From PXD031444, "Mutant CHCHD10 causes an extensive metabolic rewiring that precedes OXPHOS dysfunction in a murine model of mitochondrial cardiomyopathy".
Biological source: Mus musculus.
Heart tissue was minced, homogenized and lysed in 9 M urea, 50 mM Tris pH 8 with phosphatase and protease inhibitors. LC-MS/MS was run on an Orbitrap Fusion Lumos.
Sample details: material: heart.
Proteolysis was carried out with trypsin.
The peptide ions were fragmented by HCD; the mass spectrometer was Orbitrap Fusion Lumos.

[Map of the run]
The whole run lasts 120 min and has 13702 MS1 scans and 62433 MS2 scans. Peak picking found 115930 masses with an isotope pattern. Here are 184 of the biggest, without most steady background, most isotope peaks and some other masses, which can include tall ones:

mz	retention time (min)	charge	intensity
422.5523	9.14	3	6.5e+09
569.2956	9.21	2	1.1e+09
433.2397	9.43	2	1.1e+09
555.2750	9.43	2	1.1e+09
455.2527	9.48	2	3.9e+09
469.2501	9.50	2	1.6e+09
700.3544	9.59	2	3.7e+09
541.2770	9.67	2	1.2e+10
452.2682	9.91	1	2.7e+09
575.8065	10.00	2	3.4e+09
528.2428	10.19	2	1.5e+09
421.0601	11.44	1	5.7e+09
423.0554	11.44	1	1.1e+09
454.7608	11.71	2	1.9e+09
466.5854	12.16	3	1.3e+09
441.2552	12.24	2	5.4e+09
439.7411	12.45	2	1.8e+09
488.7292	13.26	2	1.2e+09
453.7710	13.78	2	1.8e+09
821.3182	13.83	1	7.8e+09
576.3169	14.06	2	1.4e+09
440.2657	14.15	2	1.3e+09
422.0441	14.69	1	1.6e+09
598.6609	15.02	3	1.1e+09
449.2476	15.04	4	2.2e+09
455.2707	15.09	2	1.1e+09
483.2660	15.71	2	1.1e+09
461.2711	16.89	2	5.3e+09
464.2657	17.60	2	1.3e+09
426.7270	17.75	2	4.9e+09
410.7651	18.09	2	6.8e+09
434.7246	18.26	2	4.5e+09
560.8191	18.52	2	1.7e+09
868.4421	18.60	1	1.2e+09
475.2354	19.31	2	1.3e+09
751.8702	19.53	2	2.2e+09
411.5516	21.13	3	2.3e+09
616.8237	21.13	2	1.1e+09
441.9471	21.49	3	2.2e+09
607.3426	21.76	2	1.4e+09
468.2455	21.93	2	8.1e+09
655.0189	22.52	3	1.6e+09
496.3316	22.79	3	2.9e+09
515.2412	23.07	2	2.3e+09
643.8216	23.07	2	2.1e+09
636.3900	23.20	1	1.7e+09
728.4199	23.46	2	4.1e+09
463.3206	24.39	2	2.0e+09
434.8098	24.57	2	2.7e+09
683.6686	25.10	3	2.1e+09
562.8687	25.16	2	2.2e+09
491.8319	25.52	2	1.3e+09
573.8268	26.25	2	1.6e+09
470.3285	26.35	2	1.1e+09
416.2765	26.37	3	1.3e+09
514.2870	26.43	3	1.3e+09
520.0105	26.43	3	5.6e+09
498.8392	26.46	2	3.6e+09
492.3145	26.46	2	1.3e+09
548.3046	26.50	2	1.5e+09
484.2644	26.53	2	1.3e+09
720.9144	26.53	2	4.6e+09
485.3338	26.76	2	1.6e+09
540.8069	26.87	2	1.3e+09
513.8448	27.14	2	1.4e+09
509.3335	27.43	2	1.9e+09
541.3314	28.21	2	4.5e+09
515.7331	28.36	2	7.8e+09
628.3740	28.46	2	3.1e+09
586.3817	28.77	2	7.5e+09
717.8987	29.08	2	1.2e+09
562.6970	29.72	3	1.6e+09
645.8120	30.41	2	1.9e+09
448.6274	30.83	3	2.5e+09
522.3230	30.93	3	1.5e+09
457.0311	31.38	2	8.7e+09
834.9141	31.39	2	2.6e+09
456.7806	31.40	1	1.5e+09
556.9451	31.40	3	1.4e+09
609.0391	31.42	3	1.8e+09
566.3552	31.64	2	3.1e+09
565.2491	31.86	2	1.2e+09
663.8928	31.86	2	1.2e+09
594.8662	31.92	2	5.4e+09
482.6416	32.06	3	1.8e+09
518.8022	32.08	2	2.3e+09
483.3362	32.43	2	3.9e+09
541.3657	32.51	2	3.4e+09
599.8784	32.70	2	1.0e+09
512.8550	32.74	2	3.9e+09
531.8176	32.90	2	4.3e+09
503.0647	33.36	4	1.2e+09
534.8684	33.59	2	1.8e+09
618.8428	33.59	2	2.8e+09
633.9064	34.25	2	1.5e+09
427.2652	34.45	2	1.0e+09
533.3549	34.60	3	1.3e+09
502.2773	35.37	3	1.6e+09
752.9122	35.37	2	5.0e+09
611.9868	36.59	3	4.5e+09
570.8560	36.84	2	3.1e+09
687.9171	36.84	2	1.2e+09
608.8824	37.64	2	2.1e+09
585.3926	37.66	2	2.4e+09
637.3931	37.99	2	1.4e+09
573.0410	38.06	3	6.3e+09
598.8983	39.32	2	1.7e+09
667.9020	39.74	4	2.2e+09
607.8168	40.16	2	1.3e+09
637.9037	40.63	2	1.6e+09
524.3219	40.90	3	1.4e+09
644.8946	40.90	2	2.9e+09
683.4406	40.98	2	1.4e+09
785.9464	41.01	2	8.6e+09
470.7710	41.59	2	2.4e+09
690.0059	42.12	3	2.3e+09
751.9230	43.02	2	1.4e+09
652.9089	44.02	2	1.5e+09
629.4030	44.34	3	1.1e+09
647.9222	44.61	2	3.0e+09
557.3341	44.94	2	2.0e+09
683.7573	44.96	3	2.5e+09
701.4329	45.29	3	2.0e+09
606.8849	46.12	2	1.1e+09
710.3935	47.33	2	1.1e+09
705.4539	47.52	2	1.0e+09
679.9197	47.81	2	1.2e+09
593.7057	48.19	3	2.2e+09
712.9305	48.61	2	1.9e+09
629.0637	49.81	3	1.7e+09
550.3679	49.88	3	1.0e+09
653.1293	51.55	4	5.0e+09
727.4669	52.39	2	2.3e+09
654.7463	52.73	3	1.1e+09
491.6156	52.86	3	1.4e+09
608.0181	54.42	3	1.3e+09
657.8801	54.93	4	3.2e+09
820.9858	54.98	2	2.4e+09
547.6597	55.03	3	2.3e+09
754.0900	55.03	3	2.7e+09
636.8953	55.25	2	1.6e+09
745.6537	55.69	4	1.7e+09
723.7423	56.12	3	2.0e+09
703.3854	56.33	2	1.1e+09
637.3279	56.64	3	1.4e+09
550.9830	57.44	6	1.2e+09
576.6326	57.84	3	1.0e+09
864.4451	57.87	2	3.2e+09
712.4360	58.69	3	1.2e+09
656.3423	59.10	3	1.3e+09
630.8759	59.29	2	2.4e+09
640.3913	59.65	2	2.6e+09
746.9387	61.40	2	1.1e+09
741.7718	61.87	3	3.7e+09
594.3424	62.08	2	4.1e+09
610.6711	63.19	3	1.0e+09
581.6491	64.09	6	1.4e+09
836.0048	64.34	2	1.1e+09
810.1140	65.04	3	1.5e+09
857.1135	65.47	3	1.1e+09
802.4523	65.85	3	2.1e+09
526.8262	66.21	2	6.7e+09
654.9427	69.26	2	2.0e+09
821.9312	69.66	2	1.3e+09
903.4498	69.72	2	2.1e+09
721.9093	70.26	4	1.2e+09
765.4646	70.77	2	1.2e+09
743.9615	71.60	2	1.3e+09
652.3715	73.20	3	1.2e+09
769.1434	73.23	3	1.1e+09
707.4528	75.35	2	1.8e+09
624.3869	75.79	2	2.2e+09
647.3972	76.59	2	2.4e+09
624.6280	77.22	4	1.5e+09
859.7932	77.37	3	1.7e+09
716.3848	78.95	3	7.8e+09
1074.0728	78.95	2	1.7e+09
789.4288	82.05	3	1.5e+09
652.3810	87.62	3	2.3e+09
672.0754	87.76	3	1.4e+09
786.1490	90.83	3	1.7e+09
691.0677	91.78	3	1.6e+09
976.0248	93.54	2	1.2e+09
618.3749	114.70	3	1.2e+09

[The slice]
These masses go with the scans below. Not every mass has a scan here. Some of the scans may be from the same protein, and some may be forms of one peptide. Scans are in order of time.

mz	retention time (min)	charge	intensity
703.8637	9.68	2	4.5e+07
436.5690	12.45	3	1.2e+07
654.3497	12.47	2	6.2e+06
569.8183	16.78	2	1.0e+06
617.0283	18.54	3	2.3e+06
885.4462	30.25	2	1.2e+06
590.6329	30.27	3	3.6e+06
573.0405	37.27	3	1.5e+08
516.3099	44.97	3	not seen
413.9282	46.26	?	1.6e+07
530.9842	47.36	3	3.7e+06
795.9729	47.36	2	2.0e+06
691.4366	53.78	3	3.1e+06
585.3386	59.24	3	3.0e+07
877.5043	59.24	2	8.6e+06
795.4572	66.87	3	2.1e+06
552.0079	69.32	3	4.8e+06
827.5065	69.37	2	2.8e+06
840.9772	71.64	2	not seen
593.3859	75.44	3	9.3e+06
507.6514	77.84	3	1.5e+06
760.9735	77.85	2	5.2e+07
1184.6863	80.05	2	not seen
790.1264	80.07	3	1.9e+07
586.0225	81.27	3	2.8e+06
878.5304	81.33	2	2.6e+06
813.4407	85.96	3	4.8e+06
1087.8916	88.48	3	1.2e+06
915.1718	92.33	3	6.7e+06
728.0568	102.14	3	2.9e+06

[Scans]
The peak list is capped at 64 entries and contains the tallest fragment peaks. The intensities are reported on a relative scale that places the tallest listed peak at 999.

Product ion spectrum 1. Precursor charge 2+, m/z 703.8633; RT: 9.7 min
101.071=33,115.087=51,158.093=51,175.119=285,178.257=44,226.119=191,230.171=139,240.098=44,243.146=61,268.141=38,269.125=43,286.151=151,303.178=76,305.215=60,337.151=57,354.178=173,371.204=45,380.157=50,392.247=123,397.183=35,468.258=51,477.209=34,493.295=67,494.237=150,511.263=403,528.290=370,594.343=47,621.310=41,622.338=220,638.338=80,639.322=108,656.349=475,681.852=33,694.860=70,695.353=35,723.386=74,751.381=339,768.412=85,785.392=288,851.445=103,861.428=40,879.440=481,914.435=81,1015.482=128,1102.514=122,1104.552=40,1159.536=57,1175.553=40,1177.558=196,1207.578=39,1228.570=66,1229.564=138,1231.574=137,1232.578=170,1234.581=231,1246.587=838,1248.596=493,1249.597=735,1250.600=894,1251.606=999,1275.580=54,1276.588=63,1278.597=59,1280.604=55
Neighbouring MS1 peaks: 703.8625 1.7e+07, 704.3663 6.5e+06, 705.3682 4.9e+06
Peptide call: (+304.21)-STEEQPQQR [very strong]
Source protein: m-AAA protease-interacting protein 1, mitochondrial (Maip1, Q8BHE8)
Identified fragments: 175.119 = y1; 303.178 = y2; 528.290 = y4; 656.349 = y5; 785.392 = y6; 914.435 = y7; 1015.482 = y8; 392.247 = b1; 493.295 = b2; 622.338 = b3; 751.381 = b4; 879.440 = b5; 1104.552 = b7; 158.093 = y1-NH3; 286.151 = y2-NH3; 511.263 = y4-NH3; 639.322 = y5-NH3; 861.428 = b5-H2O; 594.343 = a3; 723.386 = a4; 851.445 = a5; 694.860 = parent-H2O++; 695.353 = parent-NH3++; 354.178 = int(QPQ); 101.071 = Imm-Q; 305.215 = whole tag

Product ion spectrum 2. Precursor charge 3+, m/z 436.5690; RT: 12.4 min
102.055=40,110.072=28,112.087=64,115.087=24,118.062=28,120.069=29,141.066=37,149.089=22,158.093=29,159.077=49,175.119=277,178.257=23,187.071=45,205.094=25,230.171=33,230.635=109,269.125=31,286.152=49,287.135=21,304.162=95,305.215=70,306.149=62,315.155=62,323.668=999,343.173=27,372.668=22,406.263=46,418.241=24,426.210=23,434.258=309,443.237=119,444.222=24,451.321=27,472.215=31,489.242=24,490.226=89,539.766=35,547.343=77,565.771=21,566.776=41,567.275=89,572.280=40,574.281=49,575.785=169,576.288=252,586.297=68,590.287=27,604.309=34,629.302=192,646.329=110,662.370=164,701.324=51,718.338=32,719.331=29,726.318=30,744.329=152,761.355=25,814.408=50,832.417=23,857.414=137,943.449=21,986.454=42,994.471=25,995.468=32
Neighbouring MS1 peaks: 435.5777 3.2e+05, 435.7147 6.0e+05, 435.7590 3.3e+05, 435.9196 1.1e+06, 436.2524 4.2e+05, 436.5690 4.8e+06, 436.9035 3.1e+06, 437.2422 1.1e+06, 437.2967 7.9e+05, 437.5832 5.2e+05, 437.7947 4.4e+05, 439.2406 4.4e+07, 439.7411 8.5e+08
Peptide call: (+304.21)-ELDGERER [very strong]
Source protein: Tropomyosin alpha-4 chain (Tpm4, Q6IRU2)
Identified fragments: 175.119 = y1; 304.162 = y2; 230.635 = y3++; 646.329 = y5; 323.668 = y5++; 761.355 = y6; 434.258 = b1; 547.343 = b2; 662.370 = b3; 158.093 = y1-NH3; 286.152 = y2-H2O; 287.135 = y2-NH3; 443.237 = y3-NH3; 572.280 = y4-NH3; 629.302 = y5-NH3; 315.155 = y5-NH3++; 744.329 = y6-NH3; 372.668 = y6-NH3++; 857.414 = y7-NH3; 406.263 = a1; 159.077 = int(GE-CO); 187.071 = int(GE); 343.173 = int(GER); 472.215 = int(GERE); 102.055 = Imm-E; 112.087 = Imm-R-NH3; 305.215 = whole tag

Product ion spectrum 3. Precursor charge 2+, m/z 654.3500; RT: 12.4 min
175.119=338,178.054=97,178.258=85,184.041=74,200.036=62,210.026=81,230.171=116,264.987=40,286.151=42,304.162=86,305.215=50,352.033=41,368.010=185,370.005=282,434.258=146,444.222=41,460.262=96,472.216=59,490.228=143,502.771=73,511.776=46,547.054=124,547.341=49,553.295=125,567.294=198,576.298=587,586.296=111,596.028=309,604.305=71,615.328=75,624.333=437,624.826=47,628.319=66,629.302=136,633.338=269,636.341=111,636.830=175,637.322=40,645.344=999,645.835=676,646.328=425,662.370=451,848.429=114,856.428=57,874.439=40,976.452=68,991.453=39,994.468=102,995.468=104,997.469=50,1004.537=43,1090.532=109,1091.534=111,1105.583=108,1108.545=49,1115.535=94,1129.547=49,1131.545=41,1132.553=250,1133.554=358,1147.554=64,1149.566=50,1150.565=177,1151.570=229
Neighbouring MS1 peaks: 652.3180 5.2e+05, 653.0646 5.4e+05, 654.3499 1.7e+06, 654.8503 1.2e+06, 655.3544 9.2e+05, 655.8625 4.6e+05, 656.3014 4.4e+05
The same neutral mass as scan 2, at another charge and at about the same time. Recurring here: scan 2's b1, b2, b3, y1, y2 and y5.
Peptide call: (+304.21)-ELDGERER [very strong]
Source protein: Tropomyosin alpha-4 chain (Tpm4, Q6IRU2)
Identified fragments: 175.119 = y1; 304.162 = y2; 460.262 = y3; 646.328 = y5; 874.439 = y7; 434.258 = b1; 547.341 = b2; 662.370 = b3; 848.429 = b5; 1004.537 = b6; 502.771 = b6++; 567.294 = b7++; 286.151 = y2-H2O; 628.319 = y5-H2O; 629.302 = y5-NH3; 856.428 = y7-H2O; 645.344 = parent-H2O++; 645.835 = parent-NH3++; 472.216 = int(GERE); 305.215 = whole tag

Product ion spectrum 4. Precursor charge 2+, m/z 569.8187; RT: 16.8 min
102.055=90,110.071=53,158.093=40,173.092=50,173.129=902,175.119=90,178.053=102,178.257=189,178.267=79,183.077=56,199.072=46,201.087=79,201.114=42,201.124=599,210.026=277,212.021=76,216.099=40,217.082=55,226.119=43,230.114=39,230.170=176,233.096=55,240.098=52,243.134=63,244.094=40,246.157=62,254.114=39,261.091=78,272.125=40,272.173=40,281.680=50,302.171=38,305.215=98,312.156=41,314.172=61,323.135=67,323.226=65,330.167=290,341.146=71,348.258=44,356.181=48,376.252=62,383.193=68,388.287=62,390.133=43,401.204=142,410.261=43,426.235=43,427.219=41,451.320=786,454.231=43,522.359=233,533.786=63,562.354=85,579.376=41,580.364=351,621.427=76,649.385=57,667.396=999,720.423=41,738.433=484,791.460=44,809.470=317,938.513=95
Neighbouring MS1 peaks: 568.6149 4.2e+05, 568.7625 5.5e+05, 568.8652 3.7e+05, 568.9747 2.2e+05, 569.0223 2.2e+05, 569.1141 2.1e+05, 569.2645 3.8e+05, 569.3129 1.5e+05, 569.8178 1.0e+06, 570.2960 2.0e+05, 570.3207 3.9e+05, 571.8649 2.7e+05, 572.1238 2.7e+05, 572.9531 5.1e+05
Peptide call: SLEAASEK(+304.21) [very strong]
Source protein: Tropomyosin alpha-4 chain (Tpm4, Q6IRU2)
Identified fragments: 451.320 = y1; 580.364 = y2; 667.396 = y3; 738.433 = y4; 809.470 = y5; 938.513 = y6; 201.124 = b2; 330.167 = b3; 401.204 = b4; 562.354 = y2-H2O; 649.385 = y3-H2O; 720.423 = y4-H2O; 791.460 = y5-H2O; 312.156 = b3-H2O; 383.193 = b4-H2O; 454.231 = b5-H2O; 173.129 = a2; 302.171 = a3; 173.092 = int(EA-CO); 183.077 = int(EA-H2O); 199.072 = int(SE-H2O); 201.087 = int(EA); 217.082 = int(SE); 230.114 = int(AAS); 243.134 = int(LE); 254.114 = int(EAA-H2O); 272.125 = int(EAA); 314.172 = int(LEA); 102.055 = Imm-E; 305.215 = whole tag

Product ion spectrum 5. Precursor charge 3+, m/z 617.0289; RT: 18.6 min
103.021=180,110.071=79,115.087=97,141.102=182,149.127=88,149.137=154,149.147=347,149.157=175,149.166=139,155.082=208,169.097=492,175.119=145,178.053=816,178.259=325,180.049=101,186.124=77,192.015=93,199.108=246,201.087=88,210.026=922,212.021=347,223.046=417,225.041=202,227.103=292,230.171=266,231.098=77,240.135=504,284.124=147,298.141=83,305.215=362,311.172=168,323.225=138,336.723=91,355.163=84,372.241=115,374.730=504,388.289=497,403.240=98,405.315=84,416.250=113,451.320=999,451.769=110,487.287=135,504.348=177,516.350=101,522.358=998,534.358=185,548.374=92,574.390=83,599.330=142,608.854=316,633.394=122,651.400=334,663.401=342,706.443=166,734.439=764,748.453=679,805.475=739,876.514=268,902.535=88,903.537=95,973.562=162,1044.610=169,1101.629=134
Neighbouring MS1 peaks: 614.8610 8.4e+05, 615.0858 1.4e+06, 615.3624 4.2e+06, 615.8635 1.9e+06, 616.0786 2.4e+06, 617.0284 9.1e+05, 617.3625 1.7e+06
Peptide call: (+304.21)-RLGSSAAPIPRYTR [strong]
Source protein: m-AAA protease-interacting protein 1, mitochondrial (Maip1, Q8BHE8)
Identified fragments: 175.119 = y1; 902.535 = y7; 451.769 = y7++; 973.562 = y8; 487.287 = y8++; 574.390 = b2; 805.475 = b5; 403.240 = b5++; 876.514 = b6; 1044.610 = b8; 305.215 = whole tag; 903.537 = y7 M+1

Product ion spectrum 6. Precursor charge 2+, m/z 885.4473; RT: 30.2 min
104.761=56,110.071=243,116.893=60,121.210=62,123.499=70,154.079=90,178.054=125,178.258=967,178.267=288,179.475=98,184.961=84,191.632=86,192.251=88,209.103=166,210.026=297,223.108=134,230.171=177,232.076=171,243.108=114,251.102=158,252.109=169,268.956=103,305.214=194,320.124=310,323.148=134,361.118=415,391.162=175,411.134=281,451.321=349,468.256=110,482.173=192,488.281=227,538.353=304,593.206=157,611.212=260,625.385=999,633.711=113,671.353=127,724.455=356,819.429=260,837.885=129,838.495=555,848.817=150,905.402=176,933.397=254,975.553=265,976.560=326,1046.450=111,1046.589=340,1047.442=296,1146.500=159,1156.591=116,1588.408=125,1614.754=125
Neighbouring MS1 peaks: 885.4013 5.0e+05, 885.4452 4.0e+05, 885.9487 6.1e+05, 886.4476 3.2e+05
Peptide call: SYC(+57.02)AEIAHNVSSK(+304.21) [very strong]
Source protein: Large ribosomal subunit protein eL32 (Rpl32, P62911)
Identified fragments: 451.321 = y1; 538.353 = y2; 625.385 = y3; 724.455 = y4; 838.495 = y5; 975.553 = y6; 488.281 = y6++; 1046.589 = y7; 251.102 = b2; 411.134 = b3; 482.173 = b4; 611.212 = b5; 1046.450 = b9; 593.206 = b5-H2O; 223.108 = a2; 209.103 = int(AH); 232.076 = int(C(+57.02)A); 252.109 = int(HN); 323.148 = int(AHN); 361.118 = int(C(+57.02)AE); 110.071 = Imm-H; 305.214 = whole tag; 976.560 = y6 M+1

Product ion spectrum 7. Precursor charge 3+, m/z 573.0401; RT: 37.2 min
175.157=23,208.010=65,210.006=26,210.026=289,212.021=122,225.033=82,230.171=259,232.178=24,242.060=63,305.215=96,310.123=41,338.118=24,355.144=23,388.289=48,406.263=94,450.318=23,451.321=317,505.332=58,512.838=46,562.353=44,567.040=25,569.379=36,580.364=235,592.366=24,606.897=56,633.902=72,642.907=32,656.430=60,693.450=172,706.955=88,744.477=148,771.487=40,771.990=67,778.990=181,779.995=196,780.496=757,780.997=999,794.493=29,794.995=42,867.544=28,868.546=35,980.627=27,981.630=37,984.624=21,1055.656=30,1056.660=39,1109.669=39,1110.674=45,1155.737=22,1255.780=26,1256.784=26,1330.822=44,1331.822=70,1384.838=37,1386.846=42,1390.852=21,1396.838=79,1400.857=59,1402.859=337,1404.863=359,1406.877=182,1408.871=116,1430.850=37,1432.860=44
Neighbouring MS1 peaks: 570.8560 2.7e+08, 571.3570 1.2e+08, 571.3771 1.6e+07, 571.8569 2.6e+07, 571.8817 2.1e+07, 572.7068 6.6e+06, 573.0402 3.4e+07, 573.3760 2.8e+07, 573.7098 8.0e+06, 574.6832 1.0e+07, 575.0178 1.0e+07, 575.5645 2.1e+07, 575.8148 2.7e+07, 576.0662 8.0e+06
Peptide call: (+304.21)-TVSK(+304.21)LEK(+304.21) [very strong]
Source protein: Tropomyosin alpha-4 chain (Tpm4, Q6IRU2)
Identified fragments: 451.321 = y1; 580.364 = y2; 693.450 = y3; 606.897 = y5++; 656.430 = y6++; 406.263 = b1; 505.332 = b2; 592.366 = b3; 512.838 = b4++; 569.379 = b5++; 633.902 = b6++; 562.353 = y2-H2O; 567.040 = parent-H2O+++; 305.215 = whole tag

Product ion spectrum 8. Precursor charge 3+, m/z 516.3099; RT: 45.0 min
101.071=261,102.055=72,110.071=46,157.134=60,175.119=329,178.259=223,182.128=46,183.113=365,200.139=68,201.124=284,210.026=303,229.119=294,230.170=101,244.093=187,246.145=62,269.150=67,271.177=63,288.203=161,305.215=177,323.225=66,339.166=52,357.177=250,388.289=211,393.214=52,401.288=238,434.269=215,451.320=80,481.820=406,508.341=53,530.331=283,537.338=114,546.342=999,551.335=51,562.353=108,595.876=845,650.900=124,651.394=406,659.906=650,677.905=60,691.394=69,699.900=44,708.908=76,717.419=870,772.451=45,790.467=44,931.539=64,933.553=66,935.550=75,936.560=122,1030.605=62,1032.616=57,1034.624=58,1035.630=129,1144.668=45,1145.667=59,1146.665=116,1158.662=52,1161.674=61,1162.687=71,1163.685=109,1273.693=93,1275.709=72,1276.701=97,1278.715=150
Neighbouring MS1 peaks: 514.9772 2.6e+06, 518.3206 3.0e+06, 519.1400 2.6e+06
Peptide call: LDQVEK(+304.21)ELLR [very strong]
Source protein: ATP synthase peripheral stalk subunit OSCP, mitochondrial (Atp5po, Q9DB20)
Identified fragments: 175.119 = y1; 288.203 = y2; 401.288 = y3; 530.331 = y4; 481.820 = y5++; 546.342 = y6++; 595.876 = y7++; 659.906 = y8++; 717.419 = y9++; 229.119 = b2; 357.177 = b3; 271.177 = y2-NH3; 537.338 = y6-H2O++; 650.900 = y8-H2O++; 651.394 = y8-NH3++; 708.908 = y9-NH3++; 339.166 = b3-H2O; 677.905 = b9-H2O++; 201.124 = a2; 244.093 = int(DQ); 562.353 = int(EK(+304.21)); 691.394 = int(EK(+304.21)E); 790.467 = int(VEK(+304.21)E); 101.071 = Imm-Q; 102.055 = Imm-E; 305.215 = whole tag

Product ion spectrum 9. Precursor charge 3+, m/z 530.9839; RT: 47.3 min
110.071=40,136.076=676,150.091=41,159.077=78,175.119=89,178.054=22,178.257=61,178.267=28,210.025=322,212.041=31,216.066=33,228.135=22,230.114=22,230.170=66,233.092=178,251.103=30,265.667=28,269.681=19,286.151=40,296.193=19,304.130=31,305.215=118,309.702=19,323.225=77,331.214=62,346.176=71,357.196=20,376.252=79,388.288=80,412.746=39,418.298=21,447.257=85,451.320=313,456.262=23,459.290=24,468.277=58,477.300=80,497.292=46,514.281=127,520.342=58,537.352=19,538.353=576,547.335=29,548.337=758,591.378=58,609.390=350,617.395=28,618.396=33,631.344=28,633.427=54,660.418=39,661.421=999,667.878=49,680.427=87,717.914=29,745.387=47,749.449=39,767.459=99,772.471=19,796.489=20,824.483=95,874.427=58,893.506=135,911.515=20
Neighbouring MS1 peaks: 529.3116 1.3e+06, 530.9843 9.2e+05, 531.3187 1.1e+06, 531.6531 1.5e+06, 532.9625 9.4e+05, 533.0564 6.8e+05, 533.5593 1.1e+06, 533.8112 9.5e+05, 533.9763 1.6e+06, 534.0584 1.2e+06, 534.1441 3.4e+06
Peptide call: (+304.21)-ATALYSAASK(+304.21) [very strong]
Source protein: ATP synthase peripheral stalk subunit OSCP, mitochondrial (Atp5po, Q9DB20)
Identified fragments: 451.320 = y1; 538.353 = y2; 269.681 = y2++; 609.390 = y3; 680.427 = y4; 767.459 = y5; 376.252 = b1; 477.300 = b2; 548.337 = b3; 661.421 = b4; 824.483 = b5; 911.515 = b6; 591.378 = y3-H2O; 296.193 = y3-H2O++; 749.449 = y5-H2O; 459.290 = b2-H2O; 893.506 = b6-H2O; 520.342 = a3; 633.427 = a4; 796.489 = a5; 159.077 = int(SA); 230.114 = int(SAA); 233.092 = int(YS-H2O); 251.103 = int(YS); 136.076 = Imm-Y; 305.215 = whole tag

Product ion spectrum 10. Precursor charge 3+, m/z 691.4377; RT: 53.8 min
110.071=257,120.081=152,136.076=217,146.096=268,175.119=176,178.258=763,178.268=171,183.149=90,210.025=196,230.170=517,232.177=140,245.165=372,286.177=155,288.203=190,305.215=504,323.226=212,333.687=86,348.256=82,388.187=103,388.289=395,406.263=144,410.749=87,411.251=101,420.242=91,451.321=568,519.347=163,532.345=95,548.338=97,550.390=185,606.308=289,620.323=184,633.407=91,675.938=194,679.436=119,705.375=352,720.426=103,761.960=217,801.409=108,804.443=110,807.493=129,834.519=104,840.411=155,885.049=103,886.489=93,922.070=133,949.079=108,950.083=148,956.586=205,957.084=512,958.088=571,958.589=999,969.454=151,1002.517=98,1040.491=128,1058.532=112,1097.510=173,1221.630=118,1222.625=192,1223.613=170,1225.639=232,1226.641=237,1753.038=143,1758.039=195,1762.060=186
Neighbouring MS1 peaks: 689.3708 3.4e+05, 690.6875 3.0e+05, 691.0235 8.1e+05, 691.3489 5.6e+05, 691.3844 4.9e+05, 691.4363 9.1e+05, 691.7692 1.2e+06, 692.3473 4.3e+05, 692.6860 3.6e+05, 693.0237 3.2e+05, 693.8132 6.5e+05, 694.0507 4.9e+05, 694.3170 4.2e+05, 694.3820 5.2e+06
Peptide call: (+304.21)-TISNLK(+304.21)QEVK(+304.21) [strong]
Source protein: GRIP1 associated protein 1 (Gripap1, A2AEW8)
Identified fragments: 451.321 = y1; 550.390 = y2; 679.436 = y3; 807.493 = y4; 406.263 = b1; 519.347 = b2; 720.426 = b4; 633.407 = b6++; 761.960 = b8++; 305.215 = whole tag

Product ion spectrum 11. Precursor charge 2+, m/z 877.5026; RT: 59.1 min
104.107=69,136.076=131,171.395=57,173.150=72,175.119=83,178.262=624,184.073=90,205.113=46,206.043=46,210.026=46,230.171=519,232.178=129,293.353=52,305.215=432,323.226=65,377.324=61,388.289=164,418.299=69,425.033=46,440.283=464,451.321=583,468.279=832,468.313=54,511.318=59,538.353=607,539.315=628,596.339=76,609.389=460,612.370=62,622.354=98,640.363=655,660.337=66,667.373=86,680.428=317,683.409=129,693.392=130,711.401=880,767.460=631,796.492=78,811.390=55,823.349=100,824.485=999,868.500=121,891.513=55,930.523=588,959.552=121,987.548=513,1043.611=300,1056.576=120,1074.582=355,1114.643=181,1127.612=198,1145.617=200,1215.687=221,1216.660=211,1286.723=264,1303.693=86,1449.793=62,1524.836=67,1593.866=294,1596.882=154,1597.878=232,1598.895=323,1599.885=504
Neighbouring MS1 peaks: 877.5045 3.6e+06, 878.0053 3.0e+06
Against scan 9, this peptide measures about 163.06 Da heavier. The peaks in common include that scan's y1, y2, y3, y4 and y5. Shifted by that mass: scan 9's b1 to 539.315 (b2 here), b2 to 640.363 (b3 here), b3 to 711.401 (b4 here), b4 to 824.485 (b5 here), b5 to 987.548 (b6 here).
Peptide call: (+304.21)-YATALYSAASK(+304.21) [very strong]
Source protein: ATP synthase peripheral stalk subunit OSCP, mitochondrial (Atp5po, Q9DB20)
Identified fragments: 451.321 = y1; 538.353 = y2; 609.389 = y3; 680.428 = y4; 767.460 = y5; 930.523 = y6; 1043.611 = y7; 1114.643 = y8; 1215.687 = y9; 1286.723 = y10; 468.279 = b1; 539.315 = b2; 640.363 = b3; 711.401 = b4; 824.485 = b5; 987.548 = b6; 1074.582 = b7; 1145.617 = b8; 1216.660 = b9; 1303.693 = b10; 622.354 = b3-H2O; 693.392 = b4-H2O; 1056.576 = b7-H2O; 1127.612 = b8-H2O; 440.283 = a1; 511.318 = a2; 612.370 = a3; 683.409 = a4; 796.492 = a5; 959.552 = a6; 868.500 = parent-H2O++; 136.076 = Imm-Y; 305.215 = whole tag

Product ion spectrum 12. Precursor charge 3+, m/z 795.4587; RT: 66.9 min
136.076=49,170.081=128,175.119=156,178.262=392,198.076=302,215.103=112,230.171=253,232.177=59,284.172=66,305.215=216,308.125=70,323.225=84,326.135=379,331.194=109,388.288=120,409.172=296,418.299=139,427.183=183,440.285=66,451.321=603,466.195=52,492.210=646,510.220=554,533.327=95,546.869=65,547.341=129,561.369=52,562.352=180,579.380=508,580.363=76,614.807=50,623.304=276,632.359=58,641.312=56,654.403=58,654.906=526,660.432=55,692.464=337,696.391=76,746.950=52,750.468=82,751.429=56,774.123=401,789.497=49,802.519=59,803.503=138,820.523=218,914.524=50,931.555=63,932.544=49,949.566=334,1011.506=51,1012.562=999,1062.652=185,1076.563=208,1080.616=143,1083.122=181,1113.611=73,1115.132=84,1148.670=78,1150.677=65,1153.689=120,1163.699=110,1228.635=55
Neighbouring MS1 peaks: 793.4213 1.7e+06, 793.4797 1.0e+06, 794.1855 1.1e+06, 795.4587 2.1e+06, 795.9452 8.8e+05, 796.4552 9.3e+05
Peptide call: (+304.21)-LEIK(+304.21)TDPSIM(+15.99)GGMIVR [strong]
Source protein: ATP synthase peripheral stalk subunit OSCP, mitochondrial (Atp5po, Q9DB20)
Identified fragments: 175.119 = y1; 632.359 = y6; 1076.563 = y10; 418.299 = b1; 547.341 = b2; 660.432 = b3; 546.869 = b4++; 654.906 = b6++; 746.950 = b8++; 803.503 = b9++; 1012.562 = y10-CH4SO; 1228.635 = y12-CH4SO; 774.123 = parent-CH4SO+++; 305.215 = whole tag

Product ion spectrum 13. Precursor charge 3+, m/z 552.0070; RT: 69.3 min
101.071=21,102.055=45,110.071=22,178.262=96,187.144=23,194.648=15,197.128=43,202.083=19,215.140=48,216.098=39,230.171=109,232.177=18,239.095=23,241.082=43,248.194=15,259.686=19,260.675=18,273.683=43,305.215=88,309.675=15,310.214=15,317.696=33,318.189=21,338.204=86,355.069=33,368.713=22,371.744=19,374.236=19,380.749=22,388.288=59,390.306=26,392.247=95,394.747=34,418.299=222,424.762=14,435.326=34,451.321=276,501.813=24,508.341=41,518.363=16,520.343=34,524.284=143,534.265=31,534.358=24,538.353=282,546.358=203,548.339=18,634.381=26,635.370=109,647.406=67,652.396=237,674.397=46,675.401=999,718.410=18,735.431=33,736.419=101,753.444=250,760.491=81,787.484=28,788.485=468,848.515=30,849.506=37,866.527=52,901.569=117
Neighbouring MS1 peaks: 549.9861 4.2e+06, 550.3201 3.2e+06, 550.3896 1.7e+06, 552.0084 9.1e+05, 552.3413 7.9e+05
Peptide call: (+304.21)-LQEILTNSK(+304.21) [very strong]
Source protein: GRIP1 associated protein 1 (Gripap1, A2AEW8)
Identified fragments: 451.321 = y1; 538.353 = y2; 652.396 = y3; 753.444 = y4; 866.527 = y5; 418.299 = b1; 546.358 = b2; 675.401 = b3; 788.485 = b4; 901.569 = b5; 520.343 = y2-H2O; 260.675 = y2-H2O++; 634.381 = y3-H2O; 635.370 = y3-NH3; 317.696 = y3-H2O++; 318.189 = y3-NH3++; 735.431 = y4-H2O; 736.419 = y4-NH3; 368.713 = y4-NH3++; 848.515 = y5-H2O; 849.506 = y5-NH3; 424.762 = y5-H2O++; 390.306 = a1; 518.363 = a2; 647.406 = a3; 760.491 = a4; 187.144 = int(LT-CO); 197.128 = int(LT-H2O); 202.083 = int(NS); 215.140 = int(LT); 216.098 = int(TN); 101.071 = Imm-Q; 102.055 = Imm-E; 305.215 = whole tag

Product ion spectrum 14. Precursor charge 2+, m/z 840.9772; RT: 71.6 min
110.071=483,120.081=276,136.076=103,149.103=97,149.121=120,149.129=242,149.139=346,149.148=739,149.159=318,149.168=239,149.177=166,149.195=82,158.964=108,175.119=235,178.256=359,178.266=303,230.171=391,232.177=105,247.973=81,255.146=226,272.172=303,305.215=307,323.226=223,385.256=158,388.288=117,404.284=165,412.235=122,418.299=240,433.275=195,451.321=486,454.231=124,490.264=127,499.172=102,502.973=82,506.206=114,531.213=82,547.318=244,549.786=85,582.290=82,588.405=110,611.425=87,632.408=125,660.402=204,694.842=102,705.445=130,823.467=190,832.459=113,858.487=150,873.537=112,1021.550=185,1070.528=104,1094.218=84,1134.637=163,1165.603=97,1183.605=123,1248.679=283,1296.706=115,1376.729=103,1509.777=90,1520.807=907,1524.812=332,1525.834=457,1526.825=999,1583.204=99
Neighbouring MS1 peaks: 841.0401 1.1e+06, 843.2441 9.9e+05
Peptide call: (+304.21)-QNIYC(+57.02)SLIIPR [very strong]
Source protein: Coiled-coil domain-containing protein 127 (Ccdc127, Q3TC33)
Identified fragments: 175.119 = y1; 272.172 = y2; 385.256 = y3; 611.425 = y5; 858.487 = y7; 1021.550 = y8; 1134.637 = y9; 1248.679 = y10; 433.275 = b1; 547.318 = b2; 660.402 = b3; 823.467 = b4; 1070.528 = b6; 1183.605 = b7; 1296.706 = b8; 255.146 = y2-NH3; 1165.603 = b7-H2O; 632.408 = a3; 832.459 = parent-NH3++; 136.076 = Imm-Y; 305.215 = whole tag

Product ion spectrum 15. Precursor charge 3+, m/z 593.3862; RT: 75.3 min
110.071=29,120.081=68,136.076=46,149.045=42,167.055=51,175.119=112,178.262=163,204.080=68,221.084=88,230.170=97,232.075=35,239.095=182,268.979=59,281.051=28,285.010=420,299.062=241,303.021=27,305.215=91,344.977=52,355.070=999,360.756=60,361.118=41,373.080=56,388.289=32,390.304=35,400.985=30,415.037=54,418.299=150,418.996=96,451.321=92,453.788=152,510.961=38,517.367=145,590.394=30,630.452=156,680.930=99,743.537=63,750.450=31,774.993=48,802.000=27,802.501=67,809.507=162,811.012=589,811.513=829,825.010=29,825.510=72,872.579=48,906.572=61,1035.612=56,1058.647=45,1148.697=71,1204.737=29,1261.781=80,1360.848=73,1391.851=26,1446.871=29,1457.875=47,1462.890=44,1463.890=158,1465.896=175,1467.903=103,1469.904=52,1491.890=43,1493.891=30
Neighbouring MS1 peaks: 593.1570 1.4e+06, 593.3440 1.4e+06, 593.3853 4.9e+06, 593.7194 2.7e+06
Peptide call: (+304.21)-LVILEGELK(+304.21)R [very strong]
Source protein: Tropomyosin alpha-4 chain (Tpm4, Q6IRU2)
Identified fragments: 175.119 = y1; 360.756 = y3++; 906.572 = y5; 453.788 = y5++; 1035.612 = y6; 1148.697 = y7; 1261.781 = y8; 1360.848 = y9; 680.930 = y9++; 418.299 = b1; 517.367 = b2; 630.452 = b3; 743.537 = b4; 872.579 = b5; 1058.647 = b7; 590.394 = y2-NH3; 390.304 = a1; 305.215 = whole tag

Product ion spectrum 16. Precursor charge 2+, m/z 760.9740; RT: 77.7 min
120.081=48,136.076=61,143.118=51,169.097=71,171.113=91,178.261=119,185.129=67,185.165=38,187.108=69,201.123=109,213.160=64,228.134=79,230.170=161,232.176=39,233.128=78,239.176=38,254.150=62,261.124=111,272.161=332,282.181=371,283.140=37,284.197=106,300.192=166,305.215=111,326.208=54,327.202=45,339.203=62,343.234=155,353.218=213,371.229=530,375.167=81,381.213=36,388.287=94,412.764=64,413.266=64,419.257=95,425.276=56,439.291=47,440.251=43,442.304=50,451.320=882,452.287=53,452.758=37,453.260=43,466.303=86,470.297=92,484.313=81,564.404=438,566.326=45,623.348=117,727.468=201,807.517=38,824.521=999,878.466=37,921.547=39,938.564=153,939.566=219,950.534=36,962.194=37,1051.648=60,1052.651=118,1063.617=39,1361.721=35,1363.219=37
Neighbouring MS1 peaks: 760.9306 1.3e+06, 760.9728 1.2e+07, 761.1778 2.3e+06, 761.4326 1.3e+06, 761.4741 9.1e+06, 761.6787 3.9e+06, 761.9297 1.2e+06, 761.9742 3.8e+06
Peptide call: VSLAVLNPYIK(+304.21) [very strong]
Source protein: ATP synthase peripheral stalk subunit OSCP, mitochondrial (Atp5po, Q9DB20)
Identified fragments: 451.320 = y1; 564.404 = y2; 727.468 = y3; 824.521 = y4; 938.564 = y5; 1051.648 = y6; 187.108 = b2; 300.192 = b3; 371.229 = b4; 470.297 = b5; 169.097 = b2-H2O; 282.181 = b3-H2O; 353.218 = b4-H2O; 452.287 = b5-H2O; 343.234 = a4; 442.304 = a5; 143.118 = int(AV-CO); 171.113 = int(AV); 185.129 = int(LA); 185.165 = int(VL-CO); 201.123 = int(SL); 213.160 = int(VL); 228.134 = int(LN); 233.128 = int(PY-CO); 254.150 = int(SLA-H2O); 261.124 = int(PY); 272.161 = int(SLA); 284.197 = int(LAV); 327.202 = int(VLN); 375.167 = int(NPY); 136.076 = Imm-Y; 305.215 = whole tag

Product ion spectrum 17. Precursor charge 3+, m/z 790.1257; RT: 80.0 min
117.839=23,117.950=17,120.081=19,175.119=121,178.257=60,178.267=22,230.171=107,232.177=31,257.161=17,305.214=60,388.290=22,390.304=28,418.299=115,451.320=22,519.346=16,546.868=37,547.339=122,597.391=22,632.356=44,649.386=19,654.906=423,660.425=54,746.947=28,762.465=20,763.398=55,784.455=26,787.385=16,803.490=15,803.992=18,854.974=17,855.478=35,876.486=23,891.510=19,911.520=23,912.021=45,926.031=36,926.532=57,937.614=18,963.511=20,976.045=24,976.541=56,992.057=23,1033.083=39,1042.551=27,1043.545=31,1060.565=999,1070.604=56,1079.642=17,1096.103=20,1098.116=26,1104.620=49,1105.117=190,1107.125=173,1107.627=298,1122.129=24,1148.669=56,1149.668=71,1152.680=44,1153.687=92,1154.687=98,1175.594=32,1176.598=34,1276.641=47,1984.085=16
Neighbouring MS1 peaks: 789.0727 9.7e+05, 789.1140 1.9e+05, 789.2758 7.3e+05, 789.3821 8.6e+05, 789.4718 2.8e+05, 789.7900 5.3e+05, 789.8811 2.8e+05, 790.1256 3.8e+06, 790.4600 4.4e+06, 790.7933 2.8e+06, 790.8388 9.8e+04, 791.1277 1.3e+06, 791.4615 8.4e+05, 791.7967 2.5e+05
Relative to scan 12, the neutral mass is about 16.00 Da lighter. Shared peaks include that scan's b2, b3, b4++, b6++, b8++, b9++, y1 and y6. Moved by the same mass: that scan's y10 to 1060.565.
Peptide call: (+304.21)-LEIK(+304.21)TDPSIMGGMIVR [very strong]
Source protein: ATP synthase peripheral stalk subunit OSCP, mitochondrial (Atp5po, Q9DB20)
Identified fragments: 175.119 = y1; 632.356 = y6; 763.398 = y7; 876.486 = y8; 963.511 = y9; 1060.565 = y10; 1175.594 = y11; 1276.641 = y12; 854.974 = y13++; 911.520 = y14++; 976.045 = y15++; 418.299 = b1; 547.339 = b2; 660.425 = b3; 546.868 = b4++; 597.391 = b5++; 654.906 = b6++; 746.947 = b8++; 803.490 = b9++; 926.031 = b12++; 257.161 = y2-NH3; 1042.551 = y10-H2O; 1043.545 = y10-NH3; 390.304 = a1; 519.346 = a2; 784.455 = parent-NH3+++; 649.386 = int(K(+304.21)TD); 762.465 = int(IK(+304.21)TD); 305.214 = whole tag; 803.992 = b9++ M+1; 912.021 = y14++ M+1; 926.532 = b12++ M+1; 976.541 = y15++ M+1; 1176.598 = y11 M+1

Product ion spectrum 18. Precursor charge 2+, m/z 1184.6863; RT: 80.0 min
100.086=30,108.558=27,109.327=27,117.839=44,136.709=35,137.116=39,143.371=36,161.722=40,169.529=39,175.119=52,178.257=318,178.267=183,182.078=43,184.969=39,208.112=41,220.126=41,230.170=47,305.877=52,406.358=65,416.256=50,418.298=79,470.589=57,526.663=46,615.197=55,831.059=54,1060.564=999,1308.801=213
The same neutral mass as scan 17, at another charge and at about the same time. The peaks in common include scan 17's b1, y1 and y10.
Peptide call: (+304.21)-LEIK(+304.21)TDPSIMGGMIVR [weak]
Source protein: ATP synthase peripheral stalk subunit OSCP, mitochondrial (Atp5po, Q9DB20), if the peptide is right
Identified fragments: 175.119 = y1; 1060.564 = y10; 418.298 = b1; 1308.801 = b6

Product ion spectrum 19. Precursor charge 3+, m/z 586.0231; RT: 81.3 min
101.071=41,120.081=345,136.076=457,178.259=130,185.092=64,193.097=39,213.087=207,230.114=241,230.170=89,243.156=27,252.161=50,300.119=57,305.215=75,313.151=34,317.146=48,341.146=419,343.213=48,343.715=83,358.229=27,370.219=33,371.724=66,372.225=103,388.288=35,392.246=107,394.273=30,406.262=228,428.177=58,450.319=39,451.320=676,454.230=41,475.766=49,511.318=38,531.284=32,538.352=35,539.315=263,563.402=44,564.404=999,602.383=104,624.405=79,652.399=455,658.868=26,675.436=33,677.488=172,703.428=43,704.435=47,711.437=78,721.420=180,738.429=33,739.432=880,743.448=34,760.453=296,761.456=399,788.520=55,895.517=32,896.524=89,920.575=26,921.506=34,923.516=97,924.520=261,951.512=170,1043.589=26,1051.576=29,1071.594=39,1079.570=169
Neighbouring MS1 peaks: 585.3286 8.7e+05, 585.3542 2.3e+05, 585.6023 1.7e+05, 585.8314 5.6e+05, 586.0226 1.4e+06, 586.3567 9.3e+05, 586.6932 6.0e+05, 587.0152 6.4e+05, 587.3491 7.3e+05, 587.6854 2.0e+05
Peptide call: (+304.21)-SFLSPN(+0.98)QILK(+304.21) [strong]; else (+304.21)-SFLSPNQ(+0.98)ILK(+304.21) [very weak]
Positional isomers that this scan does not fully resolve.
Source protein: ATP synthase peripheral stalk subunit OSCP, mitochondrial (Atp5po, Q9DB20)
Identified fragments (best match): 451.320 = y1; 564.404 = y2; 677.488 = y3; 920.575 = y5; 392.246 = b1; 539.315 = b2; 652.399 = b3; 739.432 = b4; 951.512 = b6; 1079.570 = b7; 788.520 = y4-NH3; 721.420 = b4-H2O; 511.318 = a2; 624.405 = a3; 711.437 = a4; 923.516 = a6; 1051.576 = a7; 185.092 = int(SP); 213.087 = int(PN(+0.98)); 300.119 = int(SPN(+0.98)); 341.146 = int(PN(+0.98)Q); 428.177 = int(SPN(+0.98)Q); 454.230 = int(PN(+0.98)QI); 101.071 = Imm-Q; 120.081 = Imm-F; 305.215 = whole tag

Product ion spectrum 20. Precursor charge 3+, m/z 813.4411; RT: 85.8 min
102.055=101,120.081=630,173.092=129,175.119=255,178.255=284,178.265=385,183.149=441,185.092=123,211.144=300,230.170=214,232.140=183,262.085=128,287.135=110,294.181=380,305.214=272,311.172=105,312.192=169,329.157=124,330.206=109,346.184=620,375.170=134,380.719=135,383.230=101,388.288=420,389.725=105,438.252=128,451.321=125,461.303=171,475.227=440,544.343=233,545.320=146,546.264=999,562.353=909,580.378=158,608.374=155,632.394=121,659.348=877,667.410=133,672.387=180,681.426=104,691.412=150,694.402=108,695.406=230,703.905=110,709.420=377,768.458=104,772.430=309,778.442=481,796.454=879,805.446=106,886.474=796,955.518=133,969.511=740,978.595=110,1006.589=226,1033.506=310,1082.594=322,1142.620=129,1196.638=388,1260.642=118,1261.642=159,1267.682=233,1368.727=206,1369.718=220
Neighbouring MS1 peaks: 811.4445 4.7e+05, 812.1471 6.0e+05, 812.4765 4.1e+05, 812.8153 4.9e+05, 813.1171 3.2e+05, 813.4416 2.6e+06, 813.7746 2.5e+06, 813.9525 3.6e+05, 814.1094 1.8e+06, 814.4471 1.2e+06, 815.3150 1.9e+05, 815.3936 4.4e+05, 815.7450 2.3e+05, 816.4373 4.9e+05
Peptide call: EK(+304.21)FSPLTANLM(+15.99)NLLAENGR [very strong]
Source protein: ATP synthase peripheral stalk subunit OSCP, mitochondrial (Atp5po, Q9DB20)
Identified fragments: 175.119 = y1; 232.140 = y2; 346.184 = y3; 475.227 = y4; 546.264 = y5; 659.348 = y6; 772.430 = y7; 886.474 = y8; 1033.506 = y9; 1260.642 = y11; 562.353 = b2; 709.420 = b3; 796.454 = b4; 1006.589 = b6; 329.157 = y3-NH3; 969.511 = y9-CH4SO; 1082.594 = y10-CH4SO; 1196.638 = y11-CH4SO; 1267.682 = y12-CH4SO; 1368.727 = y13-CH4SO; 544.343 = b2-H2O; 545.320 = b2-NH3; 691.412 = b3-H2O; 778.442 = b4-H2O; 389.725 = b4-H2O++; 438.252 = b5-H2O++; 694.402 = b10-H2O++; 102.055 = a1; 681.426 = a3; 768.458 = a4; 978.595 = a6; 173.092 = int(TA); 183.149 = int(PL-CO); 185.092 = int(SP); 211.144 = int(PL); 262.085 = int(M(+15.99)N); 287.135 = int(TAN); 294.181 = int(PLT-H2O); 312.192 = int(PLT); 375.170 = int(NLM(+15.99)); 383.230 = int(PLTA); 580.378 = int(K(+304.21)F); 667.410 = int(K(+304.21)FS); 120.081 = Imm-F; 305.214 = whole tag; 1261.642 = y11 M+1

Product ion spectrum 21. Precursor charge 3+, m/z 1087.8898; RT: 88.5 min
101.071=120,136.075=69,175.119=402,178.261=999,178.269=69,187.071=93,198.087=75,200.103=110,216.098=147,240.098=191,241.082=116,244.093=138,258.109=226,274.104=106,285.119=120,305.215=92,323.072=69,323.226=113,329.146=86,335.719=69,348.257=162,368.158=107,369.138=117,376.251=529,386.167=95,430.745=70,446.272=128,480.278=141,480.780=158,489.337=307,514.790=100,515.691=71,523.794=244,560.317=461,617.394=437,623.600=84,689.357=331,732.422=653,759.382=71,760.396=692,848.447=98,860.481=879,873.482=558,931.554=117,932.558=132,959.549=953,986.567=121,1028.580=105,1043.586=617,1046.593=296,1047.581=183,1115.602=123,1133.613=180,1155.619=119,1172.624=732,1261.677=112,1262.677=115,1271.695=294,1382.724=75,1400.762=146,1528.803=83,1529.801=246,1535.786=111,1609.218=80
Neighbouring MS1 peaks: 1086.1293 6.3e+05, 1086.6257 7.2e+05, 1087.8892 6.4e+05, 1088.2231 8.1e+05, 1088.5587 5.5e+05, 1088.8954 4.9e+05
Peptide call: (+304.21)-ALQDQVSSQSADAQEQVEGLLAENSALR [very strong]
Source protein: GRIP1 associated protein 1 (Gripap1, A2AEW8)
Identified fragments: 175.119 = y1; 446.272 = y4; 560.317 = y5; 689.357 = y6; 760.396 = y7; 873.482 = y8; 986.567 = y9; 1043.586 = y10; 1172.624 = y11; 1271.695 = y12; 1528.803 = y14; 376.251 = b1; 489.337 = b2; 617.394 = b3; 732.422 = b4; 860.481 = b5; 959.549 = b6; 1046.593 = b7; 1133.613 = b8; 1261.677 = b9; 1382.724 = y13-NH3; 1028.580 = b7-H2O; 1115.602 = b8-H2O; 348.257 = a1; 931.554 = a6; 187.071 = int(AD); 198.087 = int(SQ-H2O); 200.103 = int(AQ); 216.098 = int(SQ); 240.098 = int(QE-H2O); 244.093 = int(QD); 258.109 = int(QE); 274.104 = int(SAD); 329.146 = int(AQE); 368.158 = int(QEQ-H2O); 386.167 = int(QEQ); 101.071 = Imm-Q; 305.215 = whole tag; 932.558 = a6 M+1; 1262.677 = b9 M+1

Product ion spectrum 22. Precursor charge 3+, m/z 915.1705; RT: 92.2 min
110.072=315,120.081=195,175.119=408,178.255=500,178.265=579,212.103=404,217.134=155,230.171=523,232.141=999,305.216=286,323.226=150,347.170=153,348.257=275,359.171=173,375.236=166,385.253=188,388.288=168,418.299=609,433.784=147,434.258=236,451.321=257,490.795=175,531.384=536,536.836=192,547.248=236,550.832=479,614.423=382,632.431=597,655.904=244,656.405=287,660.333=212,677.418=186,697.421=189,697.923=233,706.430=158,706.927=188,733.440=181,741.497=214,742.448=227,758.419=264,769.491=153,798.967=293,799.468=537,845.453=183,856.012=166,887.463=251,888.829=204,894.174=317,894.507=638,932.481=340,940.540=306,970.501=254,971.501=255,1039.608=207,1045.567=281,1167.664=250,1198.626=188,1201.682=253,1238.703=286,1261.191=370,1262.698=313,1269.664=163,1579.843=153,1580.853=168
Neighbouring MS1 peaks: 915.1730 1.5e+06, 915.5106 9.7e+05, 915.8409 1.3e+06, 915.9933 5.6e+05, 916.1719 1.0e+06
Peptide call: (+304.21)-EK(+304.21)FSPLTANLM(+15.99)NLLAEN(+0.98)GR [very strong]
Source protein: ATP synthase peripheral stalk subunit OSCP, mitochondrial (Atp5po, Q9DB20)
Identified fragments: 175.119 = y1; 232.141 = y2; 347.170 = y3; 547.248 = y5; 660.333 = y6; 887.463 = y8; 434.258 = b1; 433.784 = b2++; 550.832 = b4++; 655.904 = b6++; 706.430 = b7++; 798.967 = b9++; 970.501 = y9-CH4SO; 1579.843 = y15-CH4SO; 697.421 = b7-H2O++; 120.081 = Imm-F; 305.216 = whole tag; 656.405 = b6++ M+1; 697.923 = b7-H2O++ M+1; 706.927 = b7++ M+1; 799.468 = b9++ M+1; 971.501 = y9-CH4SO M+1; 1580.853 = y15-CH4SO M+1

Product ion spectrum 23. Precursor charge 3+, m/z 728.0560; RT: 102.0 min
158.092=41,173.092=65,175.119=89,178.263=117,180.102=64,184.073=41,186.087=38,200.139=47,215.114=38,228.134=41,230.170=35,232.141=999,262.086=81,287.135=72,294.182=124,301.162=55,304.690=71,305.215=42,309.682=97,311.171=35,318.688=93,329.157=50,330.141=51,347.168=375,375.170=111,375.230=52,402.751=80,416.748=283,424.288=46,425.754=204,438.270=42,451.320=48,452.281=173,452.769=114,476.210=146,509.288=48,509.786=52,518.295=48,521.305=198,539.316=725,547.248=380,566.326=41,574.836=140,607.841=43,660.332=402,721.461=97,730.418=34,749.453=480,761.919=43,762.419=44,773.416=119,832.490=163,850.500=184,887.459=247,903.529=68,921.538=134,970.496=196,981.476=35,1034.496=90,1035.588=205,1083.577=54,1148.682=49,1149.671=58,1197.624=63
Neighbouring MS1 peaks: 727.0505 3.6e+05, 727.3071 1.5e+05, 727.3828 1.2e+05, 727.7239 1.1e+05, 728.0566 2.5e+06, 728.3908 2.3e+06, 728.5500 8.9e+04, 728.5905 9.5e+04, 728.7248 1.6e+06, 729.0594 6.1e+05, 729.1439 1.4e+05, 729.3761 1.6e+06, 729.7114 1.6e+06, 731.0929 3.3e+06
Against scan 22, this peptide measures about 561.34 Da lighter. The peaks in common include that scan's y1, y2, y3, y5, y6 and y8.
Peptide call: (+304.21)-FSPLTANLM(+15.99)NLLAEN(+0.98)GR [very strong]
Source protein: ATP synthase peripheral stalk subunit OSCP, mitochondrial (Atp5po, Q9DB20)
Identified fragments: 175.119 = y1; 232.141 = y2; 347.168 = y3; 476.210 = y4; 547.248 = y5; 660.332 = y6; 773.416 = y7; 887.459 = y8; 1034.496 = y9; 452.281 = b1; 539.316 = b2; 749.453 = b4; 850.500 = b5; 921.538 = b6; 1035.588 = b7; 158.092 = y1-NH3; 215.114 = y2-NH3; 329.157 = y3-H2O; 330.141 = y3-NH3; 970.496 = y9-CH4SO; 1083.577 = y10-CH4SO; 1197.624 = y11-CH4SO; 521.305 = b2-H2O; 832.490 = b5-H2O; 903.529 = b6-H2O; 424.288 = a1; 721.461 = a4; 173.092 = int(TA); 186.087 = int(AN); 200.139 = int(NL-CO); 228.134 = int(NL); 262.086 = int(M(+15.99)N); 287.135 = int(TAN); 375.170 = int(NLM(+15.99)); 305.215 = whole tag

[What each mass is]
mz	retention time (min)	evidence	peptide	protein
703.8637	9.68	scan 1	(+304.21)-STEEQPQQR	Maip1
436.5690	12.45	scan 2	(+304.21)-ELDGERER	Tpm4
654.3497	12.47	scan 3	(+304.21)-ELDGERER	Tpm4
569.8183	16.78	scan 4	SLEAASEK(+304.21)	Tpm4
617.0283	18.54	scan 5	(+304.21)-RLGSSAAPIPRYTR	Maip1
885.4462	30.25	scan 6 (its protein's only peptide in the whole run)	SYC(+57.02)AEIAHNVSSK(+304.21)	Rpl32 (rests on one peptide)
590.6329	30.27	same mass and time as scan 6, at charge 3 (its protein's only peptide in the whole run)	SYC(+57.02)AEIAHNVSSK(+304.21)	Rpl32 (rests on one peptide)
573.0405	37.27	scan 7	(+304.21)-TVSK(+304.21)LEK(+304.21)	Tpm4
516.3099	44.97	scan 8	LDQVEK(+304.21)ELLR	Atp5po
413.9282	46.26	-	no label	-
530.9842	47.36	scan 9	(+304.21)-ATALYSAASK(+304.21)	Atp5po
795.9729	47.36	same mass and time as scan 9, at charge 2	(+304.21)-ATALYSAASK(+304.21)	Atp5po
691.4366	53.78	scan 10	(+304.21)-TISNLK(+304.21)QEVK(+304.21)	Gripap1
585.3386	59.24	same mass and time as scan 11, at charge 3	(+304.21)-YATALYSAASK(+304.21)	Atp5po
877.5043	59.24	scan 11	(+304.21)-YATALYSAASK(+304.21)	Atp5po
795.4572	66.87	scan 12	(+304.21)-LEIK(+304.21)TDPSIM(+15.99)GGMIVR	Atp5po
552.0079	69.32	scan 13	(+304.21)-LQEILTNSK(+304.21)	Gripap1
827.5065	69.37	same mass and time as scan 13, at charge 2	(+304.21)-LQEILTNSK(+304.21)	Gripap1
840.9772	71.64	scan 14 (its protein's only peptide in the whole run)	(+304.21)-QNIYC(+57.02)SLIIPR	Ccdc127 (rests on one peptide)
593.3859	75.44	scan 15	(+304.21)-LVILEGELK(+304.21)R	Tpm4
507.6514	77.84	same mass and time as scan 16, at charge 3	VSLAVLNPYIK(+304.21)	Atp5po
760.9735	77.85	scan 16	VSLAVLNPYIK(+304.21)	Atp5po
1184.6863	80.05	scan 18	(+304.21)-LEIK(+304.21)TDPSIMGGMIVR (uncertain)	Atp5po, if the peptide is right
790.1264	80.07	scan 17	(+304.21)-LEIK(+304.21)TDPSIMGGMIVR	Atp5po
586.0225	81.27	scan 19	(+304.21)-SFLSPN(+0.98)QILK(+304.21) (site uncertain)	Atp5po
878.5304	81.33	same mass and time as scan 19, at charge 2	(+304.21)-SFLSPN(+0.98)QILK(+304.21) (site uncertain)	Atp5po
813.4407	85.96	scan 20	EK(+304.21)FSPLTANLM(+15.99)NLLAENGR	Atp5po
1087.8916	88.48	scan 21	(+304.21)-ALQDQVSSQSADAQEQVEGLLAENSALR	Gripap1
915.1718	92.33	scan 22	(+304.21)-EK(+304.21)FSPLTANLM(+15.99)NLLAEN(+0.98)GR	Atp5po
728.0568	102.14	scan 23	(+304.21)-FSPLTANLM(+15.99)NLLAEN(+0.98)GR	Atp5po

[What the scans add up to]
- Scans 1 and 5: 2 peptides of m-AAA protease-interacting protein 1, mitochondrial (Maip1, Q8BHE8). These scans cover residues 46-59 and 97-105 of its 291 residues.
- Scans 2, 3, 4, 7 and 15: 4 peptides of Tropomyosin alpha-4 chain (Tpm4, Q6IRU2). These scans cover residues 34-41, 133-142, 170-177 and 209-215 of its 248 residues.
- Scans 8, 9, 11, 12, 16, 17, 19, 20, 22 and 23: 8 peptides of ATP synthase peripheral stalk subunit OSCP, mitochondrial (Atp5po, Q9DB20). These scans cover residues 41-51, 55-64, 74-84, 99-117 and 163-188 of its 213 residues. Scan 18 may belong here too.
- Scans 10, 13 and 21: 3 peptides of GRIP1 associated protein 1 (Gripap1, A2AEW8). These scans cover residues 308-335, 581-590 and 628-636 of its 837 residues.